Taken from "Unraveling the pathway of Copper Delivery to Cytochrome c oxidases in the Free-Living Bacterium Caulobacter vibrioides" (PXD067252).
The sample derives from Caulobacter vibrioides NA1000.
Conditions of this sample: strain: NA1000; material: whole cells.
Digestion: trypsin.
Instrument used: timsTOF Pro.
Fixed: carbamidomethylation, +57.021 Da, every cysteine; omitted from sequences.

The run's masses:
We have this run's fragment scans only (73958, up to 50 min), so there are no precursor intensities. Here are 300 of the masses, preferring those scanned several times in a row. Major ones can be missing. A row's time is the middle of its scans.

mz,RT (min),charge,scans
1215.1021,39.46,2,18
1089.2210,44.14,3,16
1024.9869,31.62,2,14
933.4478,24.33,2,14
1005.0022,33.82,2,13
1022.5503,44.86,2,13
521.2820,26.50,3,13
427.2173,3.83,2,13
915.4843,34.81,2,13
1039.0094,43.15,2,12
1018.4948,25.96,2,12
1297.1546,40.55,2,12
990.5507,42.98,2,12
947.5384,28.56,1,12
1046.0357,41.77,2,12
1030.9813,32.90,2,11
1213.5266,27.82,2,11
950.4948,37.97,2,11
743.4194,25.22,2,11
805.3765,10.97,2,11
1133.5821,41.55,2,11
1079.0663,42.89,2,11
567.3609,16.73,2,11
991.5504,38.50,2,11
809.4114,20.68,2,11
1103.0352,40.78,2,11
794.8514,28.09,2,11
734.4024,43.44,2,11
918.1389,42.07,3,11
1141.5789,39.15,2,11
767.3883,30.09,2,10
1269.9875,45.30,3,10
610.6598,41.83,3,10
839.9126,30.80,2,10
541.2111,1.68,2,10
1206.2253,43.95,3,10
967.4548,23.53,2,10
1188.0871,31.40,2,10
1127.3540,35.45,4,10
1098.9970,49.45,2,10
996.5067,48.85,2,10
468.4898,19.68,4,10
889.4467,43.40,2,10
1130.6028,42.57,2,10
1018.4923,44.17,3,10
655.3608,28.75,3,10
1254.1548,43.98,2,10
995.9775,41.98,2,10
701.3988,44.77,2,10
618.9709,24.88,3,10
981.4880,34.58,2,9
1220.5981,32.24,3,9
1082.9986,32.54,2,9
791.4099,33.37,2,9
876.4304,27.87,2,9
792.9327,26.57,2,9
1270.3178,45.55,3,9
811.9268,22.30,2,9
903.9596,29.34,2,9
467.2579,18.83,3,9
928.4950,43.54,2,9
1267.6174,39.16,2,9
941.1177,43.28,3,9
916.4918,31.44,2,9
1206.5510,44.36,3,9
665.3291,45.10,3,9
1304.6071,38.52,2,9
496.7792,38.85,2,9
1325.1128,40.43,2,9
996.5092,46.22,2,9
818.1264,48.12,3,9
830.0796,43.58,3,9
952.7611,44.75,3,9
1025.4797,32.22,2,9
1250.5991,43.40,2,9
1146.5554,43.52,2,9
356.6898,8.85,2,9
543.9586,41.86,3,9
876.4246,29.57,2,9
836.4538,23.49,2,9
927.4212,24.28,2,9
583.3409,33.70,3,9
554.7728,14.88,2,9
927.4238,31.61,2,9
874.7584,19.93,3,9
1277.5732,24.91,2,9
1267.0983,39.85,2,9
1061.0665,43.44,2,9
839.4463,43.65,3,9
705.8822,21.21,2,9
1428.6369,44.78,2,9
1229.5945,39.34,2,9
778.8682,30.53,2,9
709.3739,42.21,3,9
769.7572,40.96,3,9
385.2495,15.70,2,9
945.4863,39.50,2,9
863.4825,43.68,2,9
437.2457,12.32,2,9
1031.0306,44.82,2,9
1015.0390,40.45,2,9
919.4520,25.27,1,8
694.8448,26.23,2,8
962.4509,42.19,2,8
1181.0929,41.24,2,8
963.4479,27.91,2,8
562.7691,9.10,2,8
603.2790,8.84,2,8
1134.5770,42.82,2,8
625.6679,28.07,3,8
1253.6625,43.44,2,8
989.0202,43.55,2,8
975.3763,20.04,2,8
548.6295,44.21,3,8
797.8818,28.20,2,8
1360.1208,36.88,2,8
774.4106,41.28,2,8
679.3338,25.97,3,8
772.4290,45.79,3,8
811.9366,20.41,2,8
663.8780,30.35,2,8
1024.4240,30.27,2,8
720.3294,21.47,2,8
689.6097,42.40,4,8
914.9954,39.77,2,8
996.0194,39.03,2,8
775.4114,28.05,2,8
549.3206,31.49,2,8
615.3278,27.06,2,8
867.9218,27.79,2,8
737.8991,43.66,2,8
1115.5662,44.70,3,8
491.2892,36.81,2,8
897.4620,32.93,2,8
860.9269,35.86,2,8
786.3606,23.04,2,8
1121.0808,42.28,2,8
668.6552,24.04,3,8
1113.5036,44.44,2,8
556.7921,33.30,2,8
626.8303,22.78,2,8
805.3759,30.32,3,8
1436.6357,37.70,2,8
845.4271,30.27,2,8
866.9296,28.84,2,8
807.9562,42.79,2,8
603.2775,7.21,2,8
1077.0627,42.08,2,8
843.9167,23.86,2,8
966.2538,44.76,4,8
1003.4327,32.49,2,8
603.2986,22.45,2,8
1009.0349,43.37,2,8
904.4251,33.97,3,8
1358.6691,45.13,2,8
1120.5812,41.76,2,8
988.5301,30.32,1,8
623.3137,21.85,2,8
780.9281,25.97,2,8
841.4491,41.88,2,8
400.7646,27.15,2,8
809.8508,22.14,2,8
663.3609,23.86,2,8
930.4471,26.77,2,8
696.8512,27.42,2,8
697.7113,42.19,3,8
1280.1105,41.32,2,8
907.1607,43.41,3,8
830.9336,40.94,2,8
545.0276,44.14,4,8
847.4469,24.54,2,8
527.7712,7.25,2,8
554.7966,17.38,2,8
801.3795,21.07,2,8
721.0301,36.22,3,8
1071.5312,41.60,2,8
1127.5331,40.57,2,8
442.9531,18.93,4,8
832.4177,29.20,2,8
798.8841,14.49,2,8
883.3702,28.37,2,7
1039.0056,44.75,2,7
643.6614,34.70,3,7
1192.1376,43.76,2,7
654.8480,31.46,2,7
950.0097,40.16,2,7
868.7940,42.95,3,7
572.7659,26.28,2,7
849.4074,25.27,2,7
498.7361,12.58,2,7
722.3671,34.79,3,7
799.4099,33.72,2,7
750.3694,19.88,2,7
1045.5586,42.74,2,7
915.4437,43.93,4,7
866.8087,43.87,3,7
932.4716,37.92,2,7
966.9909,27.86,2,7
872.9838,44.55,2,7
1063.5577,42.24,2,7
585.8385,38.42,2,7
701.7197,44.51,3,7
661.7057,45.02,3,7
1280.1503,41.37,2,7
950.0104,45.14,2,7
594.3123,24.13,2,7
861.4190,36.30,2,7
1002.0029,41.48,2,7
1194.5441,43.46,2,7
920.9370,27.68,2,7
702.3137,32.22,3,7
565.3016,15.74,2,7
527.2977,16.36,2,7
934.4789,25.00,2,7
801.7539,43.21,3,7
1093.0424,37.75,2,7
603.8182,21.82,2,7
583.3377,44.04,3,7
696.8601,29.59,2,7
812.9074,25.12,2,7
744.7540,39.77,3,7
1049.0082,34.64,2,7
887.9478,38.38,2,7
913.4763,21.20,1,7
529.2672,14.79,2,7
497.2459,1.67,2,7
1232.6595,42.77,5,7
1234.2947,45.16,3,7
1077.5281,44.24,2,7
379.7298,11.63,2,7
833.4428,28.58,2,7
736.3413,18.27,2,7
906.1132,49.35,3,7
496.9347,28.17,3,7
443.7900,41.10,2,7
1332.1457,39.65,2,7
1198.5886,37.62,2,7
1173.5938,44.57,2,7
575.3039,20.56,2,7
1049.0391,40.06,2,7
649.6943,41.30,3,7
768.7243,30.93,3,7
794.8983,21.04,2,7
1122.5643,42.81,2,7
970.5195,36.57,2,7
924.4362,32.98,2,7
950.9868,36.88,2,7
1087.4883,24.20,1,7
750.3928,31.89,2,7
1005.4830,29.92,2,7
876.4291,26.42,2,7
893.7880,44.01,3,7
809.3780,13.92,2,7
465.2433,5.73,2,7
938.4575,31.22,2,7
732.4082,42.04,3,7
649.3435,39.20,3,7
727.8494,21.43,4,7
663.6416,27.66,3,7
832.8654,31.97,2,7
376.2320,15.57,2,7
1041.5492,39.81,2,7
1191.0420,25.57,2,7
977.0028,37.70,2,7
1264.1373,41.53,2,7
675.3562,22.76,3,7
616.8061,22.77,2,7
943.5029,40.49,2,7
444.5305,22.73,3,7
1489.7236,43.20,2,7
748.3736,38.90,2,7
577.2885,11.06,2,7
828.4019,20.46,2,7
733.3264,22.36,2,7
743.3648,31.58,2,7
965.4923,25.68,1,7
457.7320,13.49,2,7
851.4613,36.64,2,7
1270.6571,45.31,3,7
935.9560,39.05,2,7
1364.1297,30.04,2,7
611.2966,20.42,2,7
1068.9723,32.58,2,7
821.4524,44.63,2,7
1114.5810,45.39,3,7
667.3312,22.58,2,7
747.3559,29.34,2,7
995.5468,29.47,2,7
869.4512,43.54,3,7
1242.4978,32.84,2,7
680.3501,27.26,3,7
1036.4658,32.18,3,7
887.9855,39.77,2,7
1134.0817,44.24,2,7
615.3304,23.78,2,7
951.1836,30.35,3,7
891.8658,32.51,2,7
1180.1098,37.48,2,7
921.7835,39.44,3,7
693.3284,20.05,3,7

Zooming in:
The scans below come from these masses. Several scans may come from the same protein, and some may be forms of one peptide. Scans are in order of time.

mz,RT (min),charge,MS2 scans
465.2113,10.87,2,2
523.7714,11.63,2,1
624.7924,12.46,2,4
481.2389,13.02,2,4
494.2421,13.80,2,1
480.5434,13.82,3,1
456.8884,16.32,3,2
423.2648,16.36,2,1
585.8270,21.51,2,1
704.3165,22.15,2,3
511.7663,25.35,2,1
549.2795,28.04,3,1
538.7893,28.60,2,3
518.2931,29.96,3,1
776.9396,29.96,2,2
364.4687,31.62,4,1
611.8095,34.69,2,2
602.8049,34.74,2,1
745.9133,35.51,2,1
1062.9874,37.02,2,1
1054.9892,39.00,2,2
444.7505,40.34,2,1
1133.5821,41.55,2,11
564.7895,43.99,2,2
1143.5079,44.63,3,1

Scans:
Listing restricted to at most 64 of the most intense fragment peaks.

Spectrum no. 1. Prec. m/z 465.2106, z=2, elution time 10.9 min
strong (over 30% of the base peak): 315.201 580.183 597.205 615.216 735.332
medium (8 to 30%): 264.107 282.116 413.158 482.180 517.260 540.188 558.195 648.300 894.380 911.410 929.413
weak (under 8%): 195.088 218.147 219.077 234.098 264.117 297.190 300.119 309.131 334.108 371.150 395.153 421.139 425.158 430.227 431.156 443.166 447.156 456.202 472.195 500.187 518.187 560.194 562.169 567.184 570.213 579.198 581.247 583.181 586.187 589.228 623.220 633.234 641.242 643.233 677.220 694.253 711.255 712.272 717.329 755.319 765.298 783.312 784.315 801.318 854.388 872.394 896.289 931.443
Fragment matches:
218.147	y2
315.201	y3
430.227	y4
517.260	y5
648.300	y6
735.332	y7
872.394	y8
195.088	b2
282.116	b3
413.158	b4
500.187	b5
615.216	b6
712.272	b7
783.312	b8
297.190	y3-H2O
717.329	y7-H2O
854.388	y8-H2O
264.107	b3-H2O
395.153	b4-H2O
482.180	b5-H2O
597.205	b6-H2O
694.253	b7-H2O
765.298	b8-H2O
472.195	a5
456.202	precursor-H2O 2+
929.413	precursor
219.077	int(SM)
300.119	int(SDP)
334.108	int(MSD)
421.139	int(SMSD)
431.156	int(MSDP)
443.166	int(HSMS)
Suggested sequence: GHSMSDPAK [0.99]
Source protein: Pyruvate dehydrogenase E1 component subunit alpha (pdhA, A0A0H3C8U6)

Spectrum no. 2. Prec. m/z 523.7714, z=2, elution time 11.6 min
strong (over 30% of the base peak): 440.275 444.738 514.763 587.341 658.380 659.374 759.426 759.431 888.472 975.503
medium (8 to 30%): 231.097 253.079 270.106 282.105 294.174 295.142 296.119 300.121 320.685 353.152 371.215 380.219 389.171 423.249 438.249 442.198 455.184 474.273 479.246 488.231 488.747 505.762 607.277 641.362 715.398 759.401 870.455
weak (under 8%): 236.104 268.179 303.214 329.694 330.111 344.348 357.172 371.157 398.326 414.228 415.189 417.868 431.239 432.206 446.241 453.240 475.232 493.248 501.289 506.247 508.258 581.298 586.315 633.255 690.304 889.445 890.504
Fragment matches:
303.214	y2
440.275	y3
587.341	y4
294.174	y4 2+
658.380	y5
329.694	y5 2+
759.426	y6
380.219	y6 2+
888.472	y7
444.738	y7 2+
975.503	y8
389.171	b4
607.277	b6
423.249	y3-NH3
641.362	y5-NH3
371.215	y6-H2O 2+
870.455	y7-H2O
479.246	y8-H2O 2+
270.106	b3-H2O
371.157	b4-H2O
442.198	b5-H2O
514.763	precursor-H2O 2+
231.097	int(ET)
Suggested sequence: ASETAFHKR [0.99]
Source protein: Pyruvate dehydrogenase E1 component subunit alpha (pdhA, A0A0H3C8U6)

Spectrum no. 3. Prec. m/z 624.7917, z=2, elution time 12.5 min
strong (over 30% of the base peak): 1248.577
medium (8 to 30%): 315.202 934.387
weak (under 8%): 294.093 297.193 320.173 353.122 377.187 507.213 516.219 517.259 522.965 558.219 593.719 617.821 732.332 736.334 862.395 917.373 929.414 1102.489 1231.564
Against scan 1, the neutral mass is about 319.16 Da heavier. Recurring here: that scan's y3 and y5. Moved by the same mass: scan 1's b4 to 732.332 (b6 here), b6 to 934.387 (b8 here), b8 to 1102.489 (b10 here).
Fragment matches:
315.202	y3
517.259	y5
929.414	y9
320.173	b2
377.187	b3
732.332	b6
934.387	b8
516.219	b9 2+
1102.489	b10
297.193	y3-H2O
917.373	b8-NH3
507.213	b9-H2O 2+
1248.577	precursor
Suggested sequence: YRGHSMSDPAK [0.99]
Source protein: Pyruvate dehydrogenase E1 component subunit alpha (pdhA, A0A0H3C8U6)

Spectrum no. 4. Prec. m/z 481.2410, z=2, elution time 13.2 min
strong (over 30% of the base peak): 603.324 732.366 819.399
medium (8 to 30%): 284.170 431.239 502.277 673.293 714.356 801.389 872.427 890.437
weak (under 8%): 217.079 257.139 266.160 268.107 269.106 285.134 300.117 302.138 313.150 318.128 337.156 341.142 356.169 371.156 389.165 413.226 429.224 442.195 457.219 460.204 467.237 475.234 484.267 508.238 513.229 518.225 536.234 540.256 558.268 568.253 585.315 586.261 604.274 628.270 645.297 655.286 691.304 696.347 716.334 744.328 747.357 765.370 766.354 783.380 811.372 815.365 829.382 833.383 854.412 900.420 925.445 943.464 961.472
Fragment matches:
284.170	y2
431.239	y3
502.277	y4
603.324	y5
732.366	y6
819.399	y7
890.437	y8
460.204	b5
815.365	b8
266.160	y2-H2O
413.226	y3-H2O
484.267	y4-H2O
585.315	y5-H2O
714.356	y6-H2O
801.389	y7-H2O
872.427	y8-H2O
341.142	b4-H2O
442.195	b5-H2O
513.229	b6-H2O
961.472	precursor
217.079	int(SE)
257.139	int(FH-CO)
285.134	int(FH)
300.117	int(SET-H2O)
318.128	int(SET)
356.169	int(AFH)
389.165	int(ASET)
457.219	int(TAFH)
Suggested sequence: AASETAFHK [0.99]
Source protein: Pyruvate dehydrogenase E1 component subunit alpha (pdhA, A0A0H3C8U6)

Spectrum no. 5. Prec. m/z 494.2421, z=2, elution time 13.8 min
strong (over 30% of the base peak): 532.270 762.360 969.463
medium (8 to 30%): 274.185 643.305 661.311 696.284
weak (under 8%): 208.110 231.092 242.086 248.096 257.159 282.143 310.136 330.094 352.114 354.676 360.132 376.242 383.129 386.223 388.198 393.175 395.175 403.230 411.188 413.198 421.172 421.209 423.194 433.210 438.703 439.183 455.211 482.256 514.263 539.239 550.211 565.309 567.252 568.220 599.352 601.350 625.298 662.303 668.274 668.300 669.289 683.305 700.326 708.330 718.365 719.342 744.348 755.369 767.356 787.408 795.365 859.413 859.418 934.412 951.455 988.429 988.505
Fragment matches:
274.185	y2
403.230	y3
532.270	y4
661.311	y5
762.360	y6
859.418	y7
257.159	y2-NH3
514.263	y4-H2O
643.305	y5-H2O
744.348	y6-H2O
421.209	y7-H2O 2+
208.110	b2-H2O
310.136	b3-NH3
439.183	b4-NH3
568.220	b5-NH3
696.284	b6-H2O
Suggested sequence: QPTEEEVR [0.99]
Source protein: Bifunctional purine biosynthesis protein PurH (purH, Q9ABY4)

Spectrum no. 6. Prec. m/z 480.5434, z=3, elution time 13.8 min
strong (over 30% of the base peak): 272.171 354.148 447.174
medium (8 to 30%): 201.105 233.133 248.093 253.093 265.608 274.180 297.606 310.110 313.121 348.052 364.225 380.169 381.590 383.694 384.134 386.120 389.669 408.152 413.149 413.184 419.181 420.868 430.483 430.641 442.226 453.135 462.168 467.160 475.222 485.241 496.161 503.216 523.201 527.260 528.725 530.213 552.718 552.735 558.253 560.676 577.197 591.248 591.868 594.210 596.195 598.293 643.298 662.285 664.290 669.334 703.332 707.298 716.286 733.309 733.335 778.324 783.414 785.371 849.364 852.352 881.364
Fragment matches:
272.171	y2
591.248	y5
662.285	y6
733.335	y7
253.093	b2
310.110	b3
447.174	b4
594.210	b5
297.606	b5 2+
707.298	b6
354.148	b6 2+
778.324	b7
389.669	b7 2+
849.364	b8
598.293	y6-CH4SO
669.334	y7-CH4SO
530.213	b5-CH4SO
785.371	b8-CH4SO
Suggested sequence: DHGHM(+15.99)LAAGM(+15.99)DPR [0.99]
Source protein: Pyruvate dehydrogenase E1 component subunit alpha (pdhA, A0A0H3C8U6)

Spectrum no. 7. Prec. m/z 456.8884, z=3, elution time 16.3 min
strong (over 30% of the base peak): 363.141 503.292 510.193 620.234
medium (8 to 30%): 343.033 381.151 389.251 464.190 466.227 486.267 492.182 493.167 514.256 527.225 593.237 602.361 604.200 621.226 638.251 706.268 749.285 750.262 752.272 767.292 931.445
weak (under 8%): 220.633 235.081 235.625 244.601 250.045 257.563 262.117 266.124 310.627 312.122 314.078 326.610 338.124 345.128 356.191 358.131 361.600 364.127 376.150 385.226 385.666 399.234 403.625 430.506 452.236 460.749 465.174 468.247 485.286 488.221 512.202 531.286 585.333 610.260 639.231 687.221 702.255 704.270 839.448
Fragment matches: none made
Suggested sequence: no reliable match

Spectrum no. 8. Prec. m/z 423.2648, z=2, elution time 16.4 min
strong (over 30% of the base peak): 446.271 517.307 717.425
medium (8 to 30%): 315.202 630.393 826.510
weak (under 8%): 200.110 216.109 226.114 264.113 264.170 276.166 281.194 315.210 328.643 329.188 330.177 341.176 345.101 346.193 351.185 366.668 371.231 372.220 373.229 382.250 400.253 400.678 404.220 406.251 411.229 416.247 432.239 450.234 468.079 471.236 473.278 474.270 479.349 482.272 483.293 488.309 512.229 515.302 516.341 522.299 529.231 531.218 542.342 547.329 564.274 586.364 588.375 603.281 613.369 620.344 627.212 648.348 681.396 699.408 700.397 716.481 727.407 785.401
Fragment matches:
446.271	y4
517.307	y5
630.393	y6
717.425	y7
400.253	b4
372.220	y3-NH3
613.369	y6-NH3
699.408	y7-H2O
700.397	y7-NH3
Suggested sequence: KSIAGTLR [0.98]
Source protein: Bifunctional purine biosynthesis protein PurH (purH, Q9ABY4)

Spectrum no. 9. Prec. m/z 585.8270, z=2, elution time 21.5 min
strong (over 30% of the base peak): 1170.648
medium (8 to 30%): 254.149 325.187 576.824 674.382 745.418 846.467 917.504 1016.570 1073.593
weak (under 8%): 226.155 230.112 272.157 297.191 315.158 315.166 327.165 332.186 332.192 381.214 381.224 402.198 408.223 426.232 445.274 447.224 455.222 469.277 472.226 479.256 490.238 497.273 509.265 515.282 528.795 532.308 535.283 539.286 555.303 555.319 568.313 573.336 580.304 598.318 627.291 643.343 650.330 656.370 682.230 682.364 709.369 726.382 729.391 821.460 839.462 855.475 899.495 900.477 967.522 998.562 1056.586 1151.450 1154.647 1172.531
Fragment matches:
332.192	y3
445.274	y4
573.336	y5
674.382	y6
745.418	y7
846.467	y8
917.504	y9
1016.570	y10
1073.593	y11
254.149	b3
325.187	b4
426.232	b5
497.273	b6
598.318	b7
726.382	b8
839.462	b9
967.522	b10
315.166	y3-NH3
656.370	y6-H2O
899.495	y9-H2O
900.477	y9-NH3
998.562	y10-H2O
408.223	b5-H2O
479.256	b6-H2O
580.304	b7-H2O
226.155	a3
297.191	a4
469.277	a6
576.824	precursor-H2O 2+
1170.648	precursor
230.112	int(TQ)
402.198	int(TATQ)
Suggested sequence: PGVATATQLQGK [0.99]
Source protein: Bifunctional purine biosynthesis protein PurH (purH, Q9ABY4)

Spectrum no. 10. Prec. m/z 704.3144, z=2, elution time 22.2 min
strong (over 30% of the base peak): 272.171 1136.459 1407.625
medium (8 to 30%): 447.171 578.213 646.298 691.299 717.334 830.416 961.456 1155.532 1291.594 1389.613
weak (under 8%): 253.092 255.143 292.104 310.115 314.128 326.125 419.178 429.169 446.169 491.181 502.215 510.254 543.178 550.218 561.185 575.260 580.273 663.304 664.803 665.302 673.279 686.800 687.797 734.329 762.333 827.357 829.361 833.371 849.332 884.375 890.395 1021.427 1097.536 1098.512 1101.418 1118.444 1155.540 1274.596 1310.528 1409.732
Against scan 6, the neutral mass is about 31.99 Da lighter. Recurring here: scan 6's b2, b3, b4 and y2.
Fragment matches:
272.171	y2
575.260	y5
646.298	y6
717.334	y7
830.416	y8
961.456	y9
1098.512	y10
1155.540	y11
253.092	b2
310.115	b3
447.171	b4
578.213	b5
691.299	b6
762.333	b7
833.371	b8
890.395	b9
1021.427	b10
1136.459	b11
255.143	y2-NH3
1274.596	y12-H2O
292.104	b3-H2O
673.279	b6-H2O
502.215	b10-H2O 2+
1118.444	b11-H2O
419.178	a4
550.218	a5
663.304	a6
1407.625	precursor
326.125	int(GHM)
Suggested sequence: DHGHMLAAGMDPR [0.99]
Source protein: Pyruvate dehydrogenase E1 component subunit alpha (pdhA, A0A0H3C8U6)

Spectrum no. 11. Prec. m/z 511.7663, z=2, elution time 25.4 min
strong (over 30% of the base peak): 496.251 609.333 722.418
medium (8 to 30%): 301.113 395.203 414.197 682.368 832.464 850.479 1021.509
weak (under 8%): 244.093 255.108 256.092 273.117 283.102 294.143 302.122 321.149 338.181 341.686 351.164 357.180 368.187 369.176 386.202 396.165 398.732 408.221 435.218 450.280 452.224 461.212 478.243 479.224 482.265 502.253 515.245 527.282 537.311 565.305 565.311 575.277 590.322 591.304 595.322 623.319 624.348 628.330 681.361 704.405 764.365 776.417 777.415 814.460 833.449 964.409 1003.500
Fragment matches:
338.181	y2
395.203	y3
496.251	y4
609.333	y5
722.418	y6
850.479	y7
301.113	b3
414.197	b4
527.282	b5
628.330	b6
478.243	y4-H2O
479.224	y4-NH3
704.405	y6-H2O
832.464	y7-H2O
833.449	y7-NH3
283.102	b3-H2O
273.117	a3
386.202	a4
244.093	int(DQ)
Suggested sequence: GDQIITGYR [0.99]
Source protein: Pyruvate dehydrogenase E1 component subunit alpha (pdhA, A0A0H3C8U6)

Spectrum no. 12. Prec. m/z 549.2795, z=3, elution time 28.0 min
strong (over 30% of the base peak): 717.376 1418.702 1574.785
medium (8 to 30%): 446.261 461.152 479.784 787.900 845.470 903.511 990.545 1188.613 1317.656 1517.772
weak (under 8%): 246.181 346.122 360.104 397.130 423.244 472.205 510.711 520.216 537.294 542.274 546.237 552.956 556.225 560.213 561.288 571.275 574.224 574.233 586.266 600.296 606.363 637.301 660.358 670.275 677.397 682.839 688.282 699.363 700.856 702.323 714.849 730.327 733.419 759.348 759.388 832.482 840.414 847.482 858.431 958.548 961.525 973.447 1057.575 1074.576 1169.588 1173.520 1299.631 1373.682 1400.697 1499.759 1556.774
Fragment matches:
246.181	y2
446.261	y4
561.288	y5
660.358	y6
717.376	y7
845.470	y8
423.244	y8 2+
958.548	y9
479.784	y9 2+
537.294	y10 2+
1188.613	y11
1317.656	y12
1418.702	y13
1517.772	y14
759.388	y14 2+
1574.785	y15
787.900	y15 2+
688.282	b7
699.363	y7-H2O
1299.631	y12-H2O
1400.697	y13-H2O
700.856	y13-H2O 2+
1499.759	y14-H2O
1556.774	y15-H2O
670.275	b7-H2O
346.122	int(TED)
360.104	int(EDD)
461.152	int(TEDD)
Suggested sequence: AGVTEDDLKGVDAEVK [0.99]
Source protein: Pyruvate dehydrogenase E1 component subunit alpha (pdhA, A0A0H3C8U6)

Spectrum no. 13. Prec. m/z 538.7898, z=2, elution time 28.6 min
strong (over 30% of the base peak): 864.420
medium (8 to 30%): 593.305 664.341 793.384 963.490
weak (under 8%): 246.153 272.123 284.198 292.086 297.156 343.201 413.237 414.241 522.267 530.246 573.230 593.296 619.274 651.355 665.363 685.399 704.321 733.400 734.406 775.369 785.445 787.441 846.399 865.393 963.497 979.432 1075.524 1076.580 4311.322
Fragment matches:
246.153	y2
522.267	y4
593.305	y5
297.156	y5 2+
664.341	y6
793.384	y7
864.420	y8
963.490	y9
284.198	b3
413.237	b4
775.369	y7-H2O
1076.580	precursor
272.123	int(AEA)
Suggested sequence: IVAEAAEFAR [0.99]
Source protein: Pyruvate dehydrogenase E1 component subunit alpha (pdhA, A0A0H3C8U6)

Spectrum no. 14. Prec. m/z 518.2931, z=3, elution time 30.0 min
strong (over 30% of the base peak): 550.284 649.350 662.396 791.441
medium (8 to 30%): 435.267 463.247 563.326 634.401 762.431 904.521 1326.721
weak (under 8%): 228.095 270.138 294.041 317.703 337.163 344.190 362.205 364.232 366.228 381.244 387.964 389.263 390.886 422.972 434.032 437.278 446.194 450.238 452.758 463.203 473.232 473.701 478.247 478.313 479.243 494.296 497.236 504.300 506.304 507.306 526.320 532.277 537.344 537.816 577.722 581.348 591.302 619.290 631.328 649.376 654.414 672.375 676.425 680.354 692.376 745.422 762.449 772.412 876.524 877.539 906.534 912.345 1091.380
Fragment matches:
362.205	y4
463.247	y5
550.284	y6
649.350	y7
762.431	y8
1326.721	y14
364.232	b3
435.267	b4
506.304	b5
563.326	b6
662.396	b7
791.441	b8
904.521	b9
452.758	b9 2+
344.190	y4-H2O
532.277	y6-H2O
631.328	y7-H2O
745.422	y8-NH3
478.313	a5
634.401	a7
876.524	a9
Suggested sequence: ILHAAGVELVSTGGTK [0.99]
Source protein: Bifunctional purine biosynthesis protein PurH (purH, Q9ABY4)

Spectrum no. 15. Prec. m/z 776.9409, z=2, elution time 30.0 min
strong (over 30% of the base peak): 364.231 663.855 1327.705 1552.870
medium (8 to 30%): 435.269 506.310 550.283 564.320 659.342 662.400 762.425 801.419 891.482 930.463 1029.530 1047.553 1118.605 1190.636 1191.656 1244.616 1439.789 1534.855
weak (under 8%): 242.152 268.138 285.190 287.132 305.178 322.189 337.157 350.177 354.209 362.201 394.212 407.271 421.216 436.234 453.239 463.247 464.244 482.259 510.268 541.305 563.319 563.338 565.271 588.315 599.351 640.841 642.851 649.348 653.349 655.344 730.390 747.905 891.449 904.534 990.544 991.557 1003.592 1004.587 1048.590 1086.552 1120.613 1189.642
The same neutral mass as scan 14, in a different charge state and at about the same time. Shared peaks include that scan's b6, b7, b9, y4, y5, y6, y7 and y8.
Fragment matches:
305.178	y3
362.201	y4
463.247	y5
550.283	y6
649.348	y7
762.425	y8
891.482	y9
990.544	y10
1047.553	y11
1118.605	y12
1189.642	y13
663.855	y14 2+
1439.789	y15
364.231	b3
435.269	b4
506.310	b5
563.338	b6
662.400	b7
904.534	b9
1003.592	b10
1191.656	b12
653.349	b14 2+
655.344	y14-NH3 2+
1552.870	precursor
322.189	int(LHA)
1190.636	y13 M+1
Suggested sequence: ILHAAGVELVSTGGTK [0.99]
Source protein: Bifunctional purine biosynthesis protein PurH (purH, Q9ABY4)

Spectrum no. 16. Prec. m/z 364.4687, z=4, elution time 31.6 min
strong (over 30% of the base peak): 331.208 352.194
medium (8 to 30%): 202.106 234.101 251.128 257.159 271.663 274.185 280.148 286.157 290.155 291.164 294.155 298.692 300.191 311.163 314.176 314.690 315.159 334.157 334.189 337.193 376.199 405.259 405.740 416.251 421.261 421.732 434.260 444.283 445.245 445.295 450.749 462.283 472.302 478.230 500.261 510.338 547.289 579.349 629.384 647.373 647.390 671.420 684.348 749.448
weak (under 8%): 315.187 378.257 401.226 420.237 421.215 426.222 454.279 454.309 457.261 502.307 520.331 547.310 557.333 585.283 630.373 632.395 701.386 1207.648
Fragment matches:
274.185	y2
331.208	y3
671.420	y7
454.279	y9 2+
352.194	b3
647.390	b6
257.159	y2-NH3
334.189	b3-H2O
629.384	b6-H2O
315.187	b6-H2O 2+
294.155	int(VHG)
Suggested sequence: TLHPVVHGGLLGVR [0.90]
Source protein: Bifunctional purine biosynthesis protein PurH (purH, Q9ABY4)

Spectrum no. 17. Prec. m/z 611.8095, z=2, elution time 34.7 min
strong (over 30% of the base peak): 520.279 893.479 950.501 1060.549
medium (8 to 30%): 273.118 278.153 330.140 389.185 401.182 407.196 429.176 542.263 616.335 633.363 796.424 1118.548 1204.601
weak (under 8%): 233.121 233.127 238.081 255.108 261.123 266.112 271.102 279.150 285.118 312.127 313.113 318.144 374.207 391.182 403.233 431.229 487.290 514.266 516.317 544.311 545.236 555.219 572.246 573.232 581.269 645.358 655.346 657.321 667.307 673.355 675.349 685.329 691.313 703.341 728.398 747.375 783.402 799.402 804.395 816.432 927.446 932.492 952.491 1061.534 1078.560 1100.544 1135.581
Fragment matches:
278.153	y2
407.196	y3
520.279	y4
633.363	y5
796.424	y6
893.479	y7
950.501	y8
1078.560	y9
1135.581	y10
273.118	b3
330.140	b4
703.341	b7
816.432	b8
389.185	y3-H2O
616.335	y5-NH3
932.492	y8-H2O
1060.549	y9-H2O
1061.534	y9-NH3
1118.548	y10-NH3
255.108	b3-H2O
312.127	b4-H2O
313.113	b4-NH3
572.246	b6-H2O
573.232	b6-NH3
685.329	b7-H2O
799.402	b8-NH3
675.349	a7
233.127	int(PY-CO)
261.123	int(PY)
318.144	int(GPY)
374.207	int(PYI)
431.229	int(GPYI)
487.290	int(PYIL)
747.375	int(PYILEM)
Suggested sequence: SGQGPYILEMK [0.99]
Source protein: Pyruvate dehydrogenase E1 component subunit alpha (pdhA, A0A0H3C8U6)

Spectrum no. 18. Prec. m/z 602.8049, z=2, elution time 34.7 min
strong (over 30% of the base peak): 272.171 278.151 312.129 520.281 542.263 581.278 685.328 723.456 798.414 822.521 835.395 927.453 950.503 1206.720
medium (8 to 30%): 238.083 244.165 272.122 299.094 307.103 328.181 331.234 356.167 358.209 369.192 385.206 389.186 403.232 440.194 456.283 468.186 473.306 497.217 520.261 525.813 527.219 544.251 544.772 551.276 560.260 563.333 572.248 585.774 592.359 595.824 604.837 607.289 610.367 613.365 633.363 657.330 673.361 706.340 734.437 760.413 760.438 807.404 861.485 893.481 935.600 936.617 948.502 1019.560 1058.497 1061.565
Relative to scan 17, the neutral mass is about 18.01 Da lighter. Recurring here: scan 17's y2, y4, y5, y7 and y8. Shifted by that mass: scan 17's b4 to 312.129, b7 to 685.328, b8 to 798.414.
Fragment matches:
278.151	y2
520.281	y4
633.363	y5
893.481	y7
950.503	y8
312.129	b4
572.248	b6
685.328	b7
798.414	b8
927.453	b9
1058.497	b10
389.186	y3-H2O
238.083	b3-NH3
544.251	a6
657.330	a7
Suggested sequence: S(-18.01)GQGPYILEMK [0.85]
Source protein: Pyruvate dehydrogenase E1 component subunit alpha (pdhA, A0A0H3C8U6)

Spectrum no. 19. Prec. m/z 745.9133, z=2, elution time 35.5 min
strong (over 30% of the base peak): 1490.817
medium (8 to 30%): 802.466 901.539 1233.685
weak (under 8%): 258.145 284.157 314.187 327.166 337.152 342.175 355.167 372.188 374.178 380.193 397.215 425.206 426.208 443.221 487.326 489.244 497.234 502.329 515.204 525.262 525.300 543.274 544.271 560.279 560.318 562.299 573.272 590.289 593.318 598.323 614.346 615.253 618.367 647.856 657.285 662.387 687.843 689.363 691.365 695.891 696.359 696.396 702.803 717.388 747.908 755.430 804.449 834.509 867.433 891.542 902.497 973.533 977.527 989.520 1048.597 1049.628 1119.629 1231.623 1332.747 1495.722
Fragment matches:
502.329	y4
802.466	y7
901.539	y8
1048.597	y9
1119.629	y10
560.318	y10 2+
1233.685	y11
1332.747	y12
258.145	b3
372.188	b4
443.221	b5
590.289	b6
689.363	b7
989.520	b10
1231.623	b12
355.167	b4-NH3
425.206	b5-H2O
573.272	b6-NH3
562.299	a6
1490.817	precursor
342.175	int(GVNA)
Suggested sequence: TGVNAFVGKDELLK [0.99]
Source protein: Pyruvate dehydrogenase E1 component subunit alpha (pdhA, A0A0H3C8U6)

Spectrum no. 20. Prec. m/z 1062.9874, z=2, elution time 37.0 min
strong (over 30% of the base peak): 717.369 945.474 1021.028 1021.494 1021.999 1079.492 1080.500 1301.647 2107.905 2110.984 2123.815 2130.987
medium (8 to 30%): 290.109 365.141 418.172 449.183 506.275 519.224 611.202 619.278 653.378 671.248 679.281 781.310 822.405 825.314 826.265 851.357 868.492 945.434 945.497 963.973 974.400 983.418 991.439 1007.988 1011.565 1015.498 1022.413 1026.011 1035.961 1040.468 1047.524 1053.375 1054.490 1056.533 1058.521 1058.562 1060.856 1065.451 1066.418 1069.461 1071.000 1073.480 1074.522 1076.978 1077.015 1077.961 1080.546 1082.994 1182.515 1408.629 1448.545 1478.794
Fragment matches:
506.275	y4
717.369	y7
945.474	y9
1058.562	y10
1301.647	y12
365.141	b4
1408.629	b13
418.172	b5-H2O
1054.490	precursor-NH3 2+
Suggested sequence: GGSYAECVENIDIGGPAM(+15.99)IR [0.90]
Source protein: Bifunctional purine biosynthesis protein PurH (purH, Q9ABY4)

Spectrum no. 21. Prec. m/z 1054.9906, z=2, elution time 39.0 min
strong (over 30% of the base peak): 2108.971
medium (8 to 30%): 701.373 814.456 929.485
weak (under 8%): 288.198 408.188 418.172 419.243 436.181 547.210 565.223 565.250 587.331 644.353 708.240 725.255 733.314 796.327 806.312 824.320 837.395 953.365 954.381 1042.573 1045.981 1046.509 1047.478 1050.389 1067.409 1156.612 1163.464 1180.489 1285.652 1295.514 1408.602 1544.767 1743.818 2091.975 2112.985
Against scan 20, the neutral mass is about 15.99 Da lighter. Recurring here: that scan's b13. Shifted by that mass: that scan's y7 to 701.373, y9 to 929.485, y10 to 1042.573, y12 to 1285.652.
Fragment matches:
419.243	y3
587.331	y5
644.353	y6
701.373	y7
814.456	y8
929.485	y9
1042.573	y10
1156.612	y11
1285.652	y12
837.395	y15 2+
436.181	b5
565.223	b6
725.255	b7
824.320	b8
953.365	b9
1067.409	b10
1180.489	b11
1295.514	b12
1408.602	b13
418.172	b5-H2O
547.210	b6-H2O
806.312	b8-H2O
1050.389	b10-NH3
1163.464	b11-NH3
408.188	a5
796.327	a8
1045.981	precursor-H2O 2+
2108.971	precursor
Suggested sequence: GGSYAECVENIDIGGPAMIR [0.99]
Source protein: Bifunctional purine biosynthesis protein PurH (purH, Q9ABY4)

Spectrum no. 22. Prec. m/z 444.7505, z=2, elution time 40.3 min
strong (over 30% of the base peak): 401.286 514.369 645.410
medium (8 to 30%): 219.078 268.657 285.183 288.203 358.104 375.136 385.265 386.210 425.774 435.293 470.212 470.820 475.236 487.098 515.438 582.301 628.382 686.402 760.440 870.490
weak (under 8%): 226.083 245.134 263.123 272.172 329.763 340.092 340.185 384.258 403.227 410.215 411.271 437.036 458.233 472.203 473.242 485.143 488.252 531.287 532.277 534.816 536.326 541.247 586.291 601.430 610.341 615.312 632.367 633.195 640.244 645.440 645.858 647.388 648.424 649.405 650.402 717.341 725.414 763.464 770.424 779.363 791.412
Fragment matches:
288.203	y2
401.286	y3
514.369	y4
645.410	y5
760.440	y6
375.136	b3
384.258	y3-NH3
628.382	y5-NH3
226.083	b2-H2O
358.104	b3-NH3
470.212	b4-H2O
245.134	int(ML)
473.242	int(DMLL)
Suggested sequence: QDMLLIR [0.99]
Source protein: Pyruvate dehydrogenase E1 component subunit alpha (pdhA, A0A0H3C8U6)

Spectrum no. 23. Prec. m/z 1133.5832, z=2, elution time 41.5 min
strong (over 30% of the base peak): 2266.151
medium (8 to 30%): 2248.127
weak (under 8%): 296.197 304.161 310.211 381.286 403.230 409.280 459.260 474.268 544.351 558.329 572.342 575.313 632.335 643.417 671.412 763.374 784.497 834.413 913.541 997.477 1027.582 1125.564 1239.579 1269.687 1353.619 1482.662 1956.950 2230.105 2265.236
Fragment matches:
304.161	y2
403.230	y3
474.268	y4
575.313	y5
632.335	y6
763.374	y7
834.413	y8
997.477	y9
1239.579	y11
1353.619	y12
1482.662	y13
1956.950	y17
310.211	b3
409.280	b4
572.342	b5
671.412	b6
784.497	b7
913.541	b8
1027.582	b9
1269.687	b11
381.286	a4
544.351	a5
643.417	a6
2266.151	precursor
296.197	int(PVV)
459.260	int(PVVY)
558.329	int(PVVYV)
Suggested sequence: LPVVYVIENNQYAMGTAVER [0.99]
Source protein: Pyruvate dehydrogenase E1 component subunit alpha (pdhA, A0A0H3C8U6)

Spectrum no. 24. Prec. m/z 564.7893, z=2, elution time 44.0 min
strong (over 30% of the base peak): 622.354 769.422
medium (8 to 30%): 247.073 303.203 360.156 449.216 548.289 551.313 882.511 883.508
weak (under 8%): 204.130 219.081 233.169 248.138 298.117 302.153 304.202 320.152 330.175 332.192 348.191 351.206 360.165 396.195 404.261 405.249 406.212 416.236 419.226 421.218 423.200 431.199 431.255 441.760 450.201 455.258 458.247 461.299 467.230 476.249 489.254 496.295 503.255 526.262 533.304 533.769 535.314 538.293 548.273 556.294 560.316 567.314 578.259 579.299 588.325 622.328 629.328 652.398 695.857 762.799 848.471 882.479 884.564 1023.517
Fragment matches:
204.130	y2
303.203	y3
551.313	y5
622.354	y6
769.422	y7
882.511	y8
441.760	y8 2+
247.073	b2
360.156	b3
578.259	b5
533.304	y5-H2O
219.081	a2
348.191	int(FTV)
419.226	int(AFTV)
467.230	int(FAFT)
883.508	y8 M+1
Suggested sequence: DMLFAFTVGK [0.99]
Source protein: Bifunctional purine biosynthesis protein PurH (purH, Q9ABY4)

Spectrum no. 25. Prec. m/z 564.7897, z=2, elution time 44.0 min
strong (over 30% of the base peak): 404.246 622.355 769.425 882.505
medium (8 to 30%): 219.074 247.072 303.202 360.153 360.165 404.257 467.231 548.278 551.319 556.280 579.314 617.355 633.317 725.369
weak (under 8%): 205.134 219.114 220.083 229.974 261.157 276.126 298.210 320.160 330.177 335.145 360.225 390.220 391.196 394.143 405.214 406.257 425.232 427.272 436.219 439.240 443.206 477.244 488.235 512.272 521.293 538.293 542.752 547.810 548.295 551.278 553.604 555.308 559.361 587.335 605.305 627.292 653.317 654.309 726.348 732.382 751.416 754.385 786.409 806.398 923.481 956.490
The same precursor as scan 24 and at about the same time. The peaks in common include that scan's b2, b3, y3, y5, y6, y7 and y8.
Fragment matches:
303.202	y3
404.246	y4
551.319	y5
622.355	y6
769.425	y7
882.505	y8
247.072	b2
360.153	b3
751.416	y7-H2O
556.280	precursor-NH3 2+
219.114	int(FA)
261.157	int(LF)
320.160	int(AFT)
405.214	int(FTVG)
Suggested sequence: DMLFAFTVGK [0.99]
Source protein: Bifunctional purine biosynthesis protein PurH (purH, Q9ABY4)

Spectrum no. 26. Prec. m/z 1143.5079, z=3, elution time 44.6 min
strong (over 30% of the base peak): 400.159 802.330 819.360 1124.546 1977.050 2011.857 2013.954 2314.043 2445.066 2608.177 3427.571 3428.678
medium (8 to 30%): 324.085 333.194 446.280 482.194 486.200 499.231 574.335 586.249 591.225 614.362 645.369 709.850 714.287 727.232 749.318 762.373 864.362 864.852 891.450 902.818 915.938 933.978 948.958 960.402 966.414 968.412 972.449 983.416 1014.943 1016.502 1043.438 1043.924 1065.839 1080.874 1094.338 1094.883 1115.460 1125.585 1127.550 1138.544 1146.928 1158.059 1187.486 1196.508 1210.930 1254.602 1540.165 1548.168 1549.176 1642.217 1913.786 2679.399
Fragment matches:
333.194	y2
446.280	y3
574.335	y4
645.369	y5
1124.546	y9
2013.954	y17
2314.043	y21
2445.066	y22
2608.177	y23
400.159	b4
499.231	b5
586.249	b6
749.318	b7
983.416	b9
2011.857	b20
482.194	b5-NH3
966.414	b9-NH3
Suggested sequence: NNGNVSYAYMGDGAANQGQVYESFNMAQLWK picked at isotope +1 [0.90]
Source protein: Pyruvate dehydrogenase E1 component subunit alpha (pdhA, A0A0H3C8U6)

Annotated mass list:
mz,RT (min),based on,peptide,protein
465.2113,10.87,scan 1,GHSMSDPAK,pdhA
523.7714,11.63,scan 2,ASETAFHKR,pdhA
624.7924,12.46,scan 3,YRGHSMSDPAK,pdhA
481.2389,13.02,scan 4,AASETAFHK,pdhA
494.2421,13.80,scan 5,QPTEEEVR,purH
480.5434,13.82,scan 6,DHGHM(+15.99)LAAGM(+15.99)DPR,pdhA
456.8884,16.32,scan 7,unknown,-
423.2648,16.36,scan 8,KSIAGTLR,purH
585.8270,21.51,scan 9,PGVATATQLQGK,purH
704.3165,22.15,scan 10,DHGHMLAAGMDPR,pdhA
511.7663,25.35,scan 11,GDQIITGYR,pdhA
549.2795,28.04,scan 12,AGVTEDDLKGVDAEVK,pdhA
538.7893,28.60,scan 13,IVAEAAEFAR,pdhA
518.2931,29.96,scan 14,ILHAAGVELVSTGGTK,purH
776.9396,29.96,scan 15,ILHAAGVELVSTGGTK,purH
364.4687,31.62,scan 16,TLHPVVHGGLLGVR,purH
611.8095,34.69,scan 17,SGQGPYILEMK,pdhA
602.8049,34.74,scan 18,S(-18.01)GQGPYILEMK,pdhA
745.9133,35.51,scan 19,TGVNAFVGKDELLK,pdhA
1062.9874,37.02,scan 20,GGSYAECVENIDIGGPAM(+15.99)IR,purH
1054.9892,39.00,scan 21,GGSYAECVENIDIGGPAMIR,purH
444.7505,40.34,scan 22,QDMLLIR,pdhA
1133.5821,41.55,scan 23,LPVVYVIENNQYAMGTAVER,pdhA
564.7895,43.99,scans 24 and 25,DMLFAFTVGK,purH
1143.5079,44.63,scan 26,NNGNVSYAYMGDGAANQGQVYESFNMAQLWK picked at isotope +1,pdhA

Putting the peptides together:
- Scans 1, 2, 3, 4, 6, 10, 11, 12, 13, 17, 18, 19, 22, 23 and 26: 13 peptides of Pyruvate dehydrogenase E1 component subunit alpha (pdhA, A0A0H3C8U6). These scans cover residues 17-30, 33-39, 78-99, 154-214, 246-256, 260-270, 297-312 and 314-323 of its 343 residues.
- Scans 5, 8, 9, 14, 15, 16, 20, 21, 24 and 25: 7 peptides of Bifunctional purine biosynthesis protein PurH (purH, Q9ABY4). These scans cover residues 35-50, 79-92, 126-145, 214-221, 244-255 and 408-425 of its 529 residues.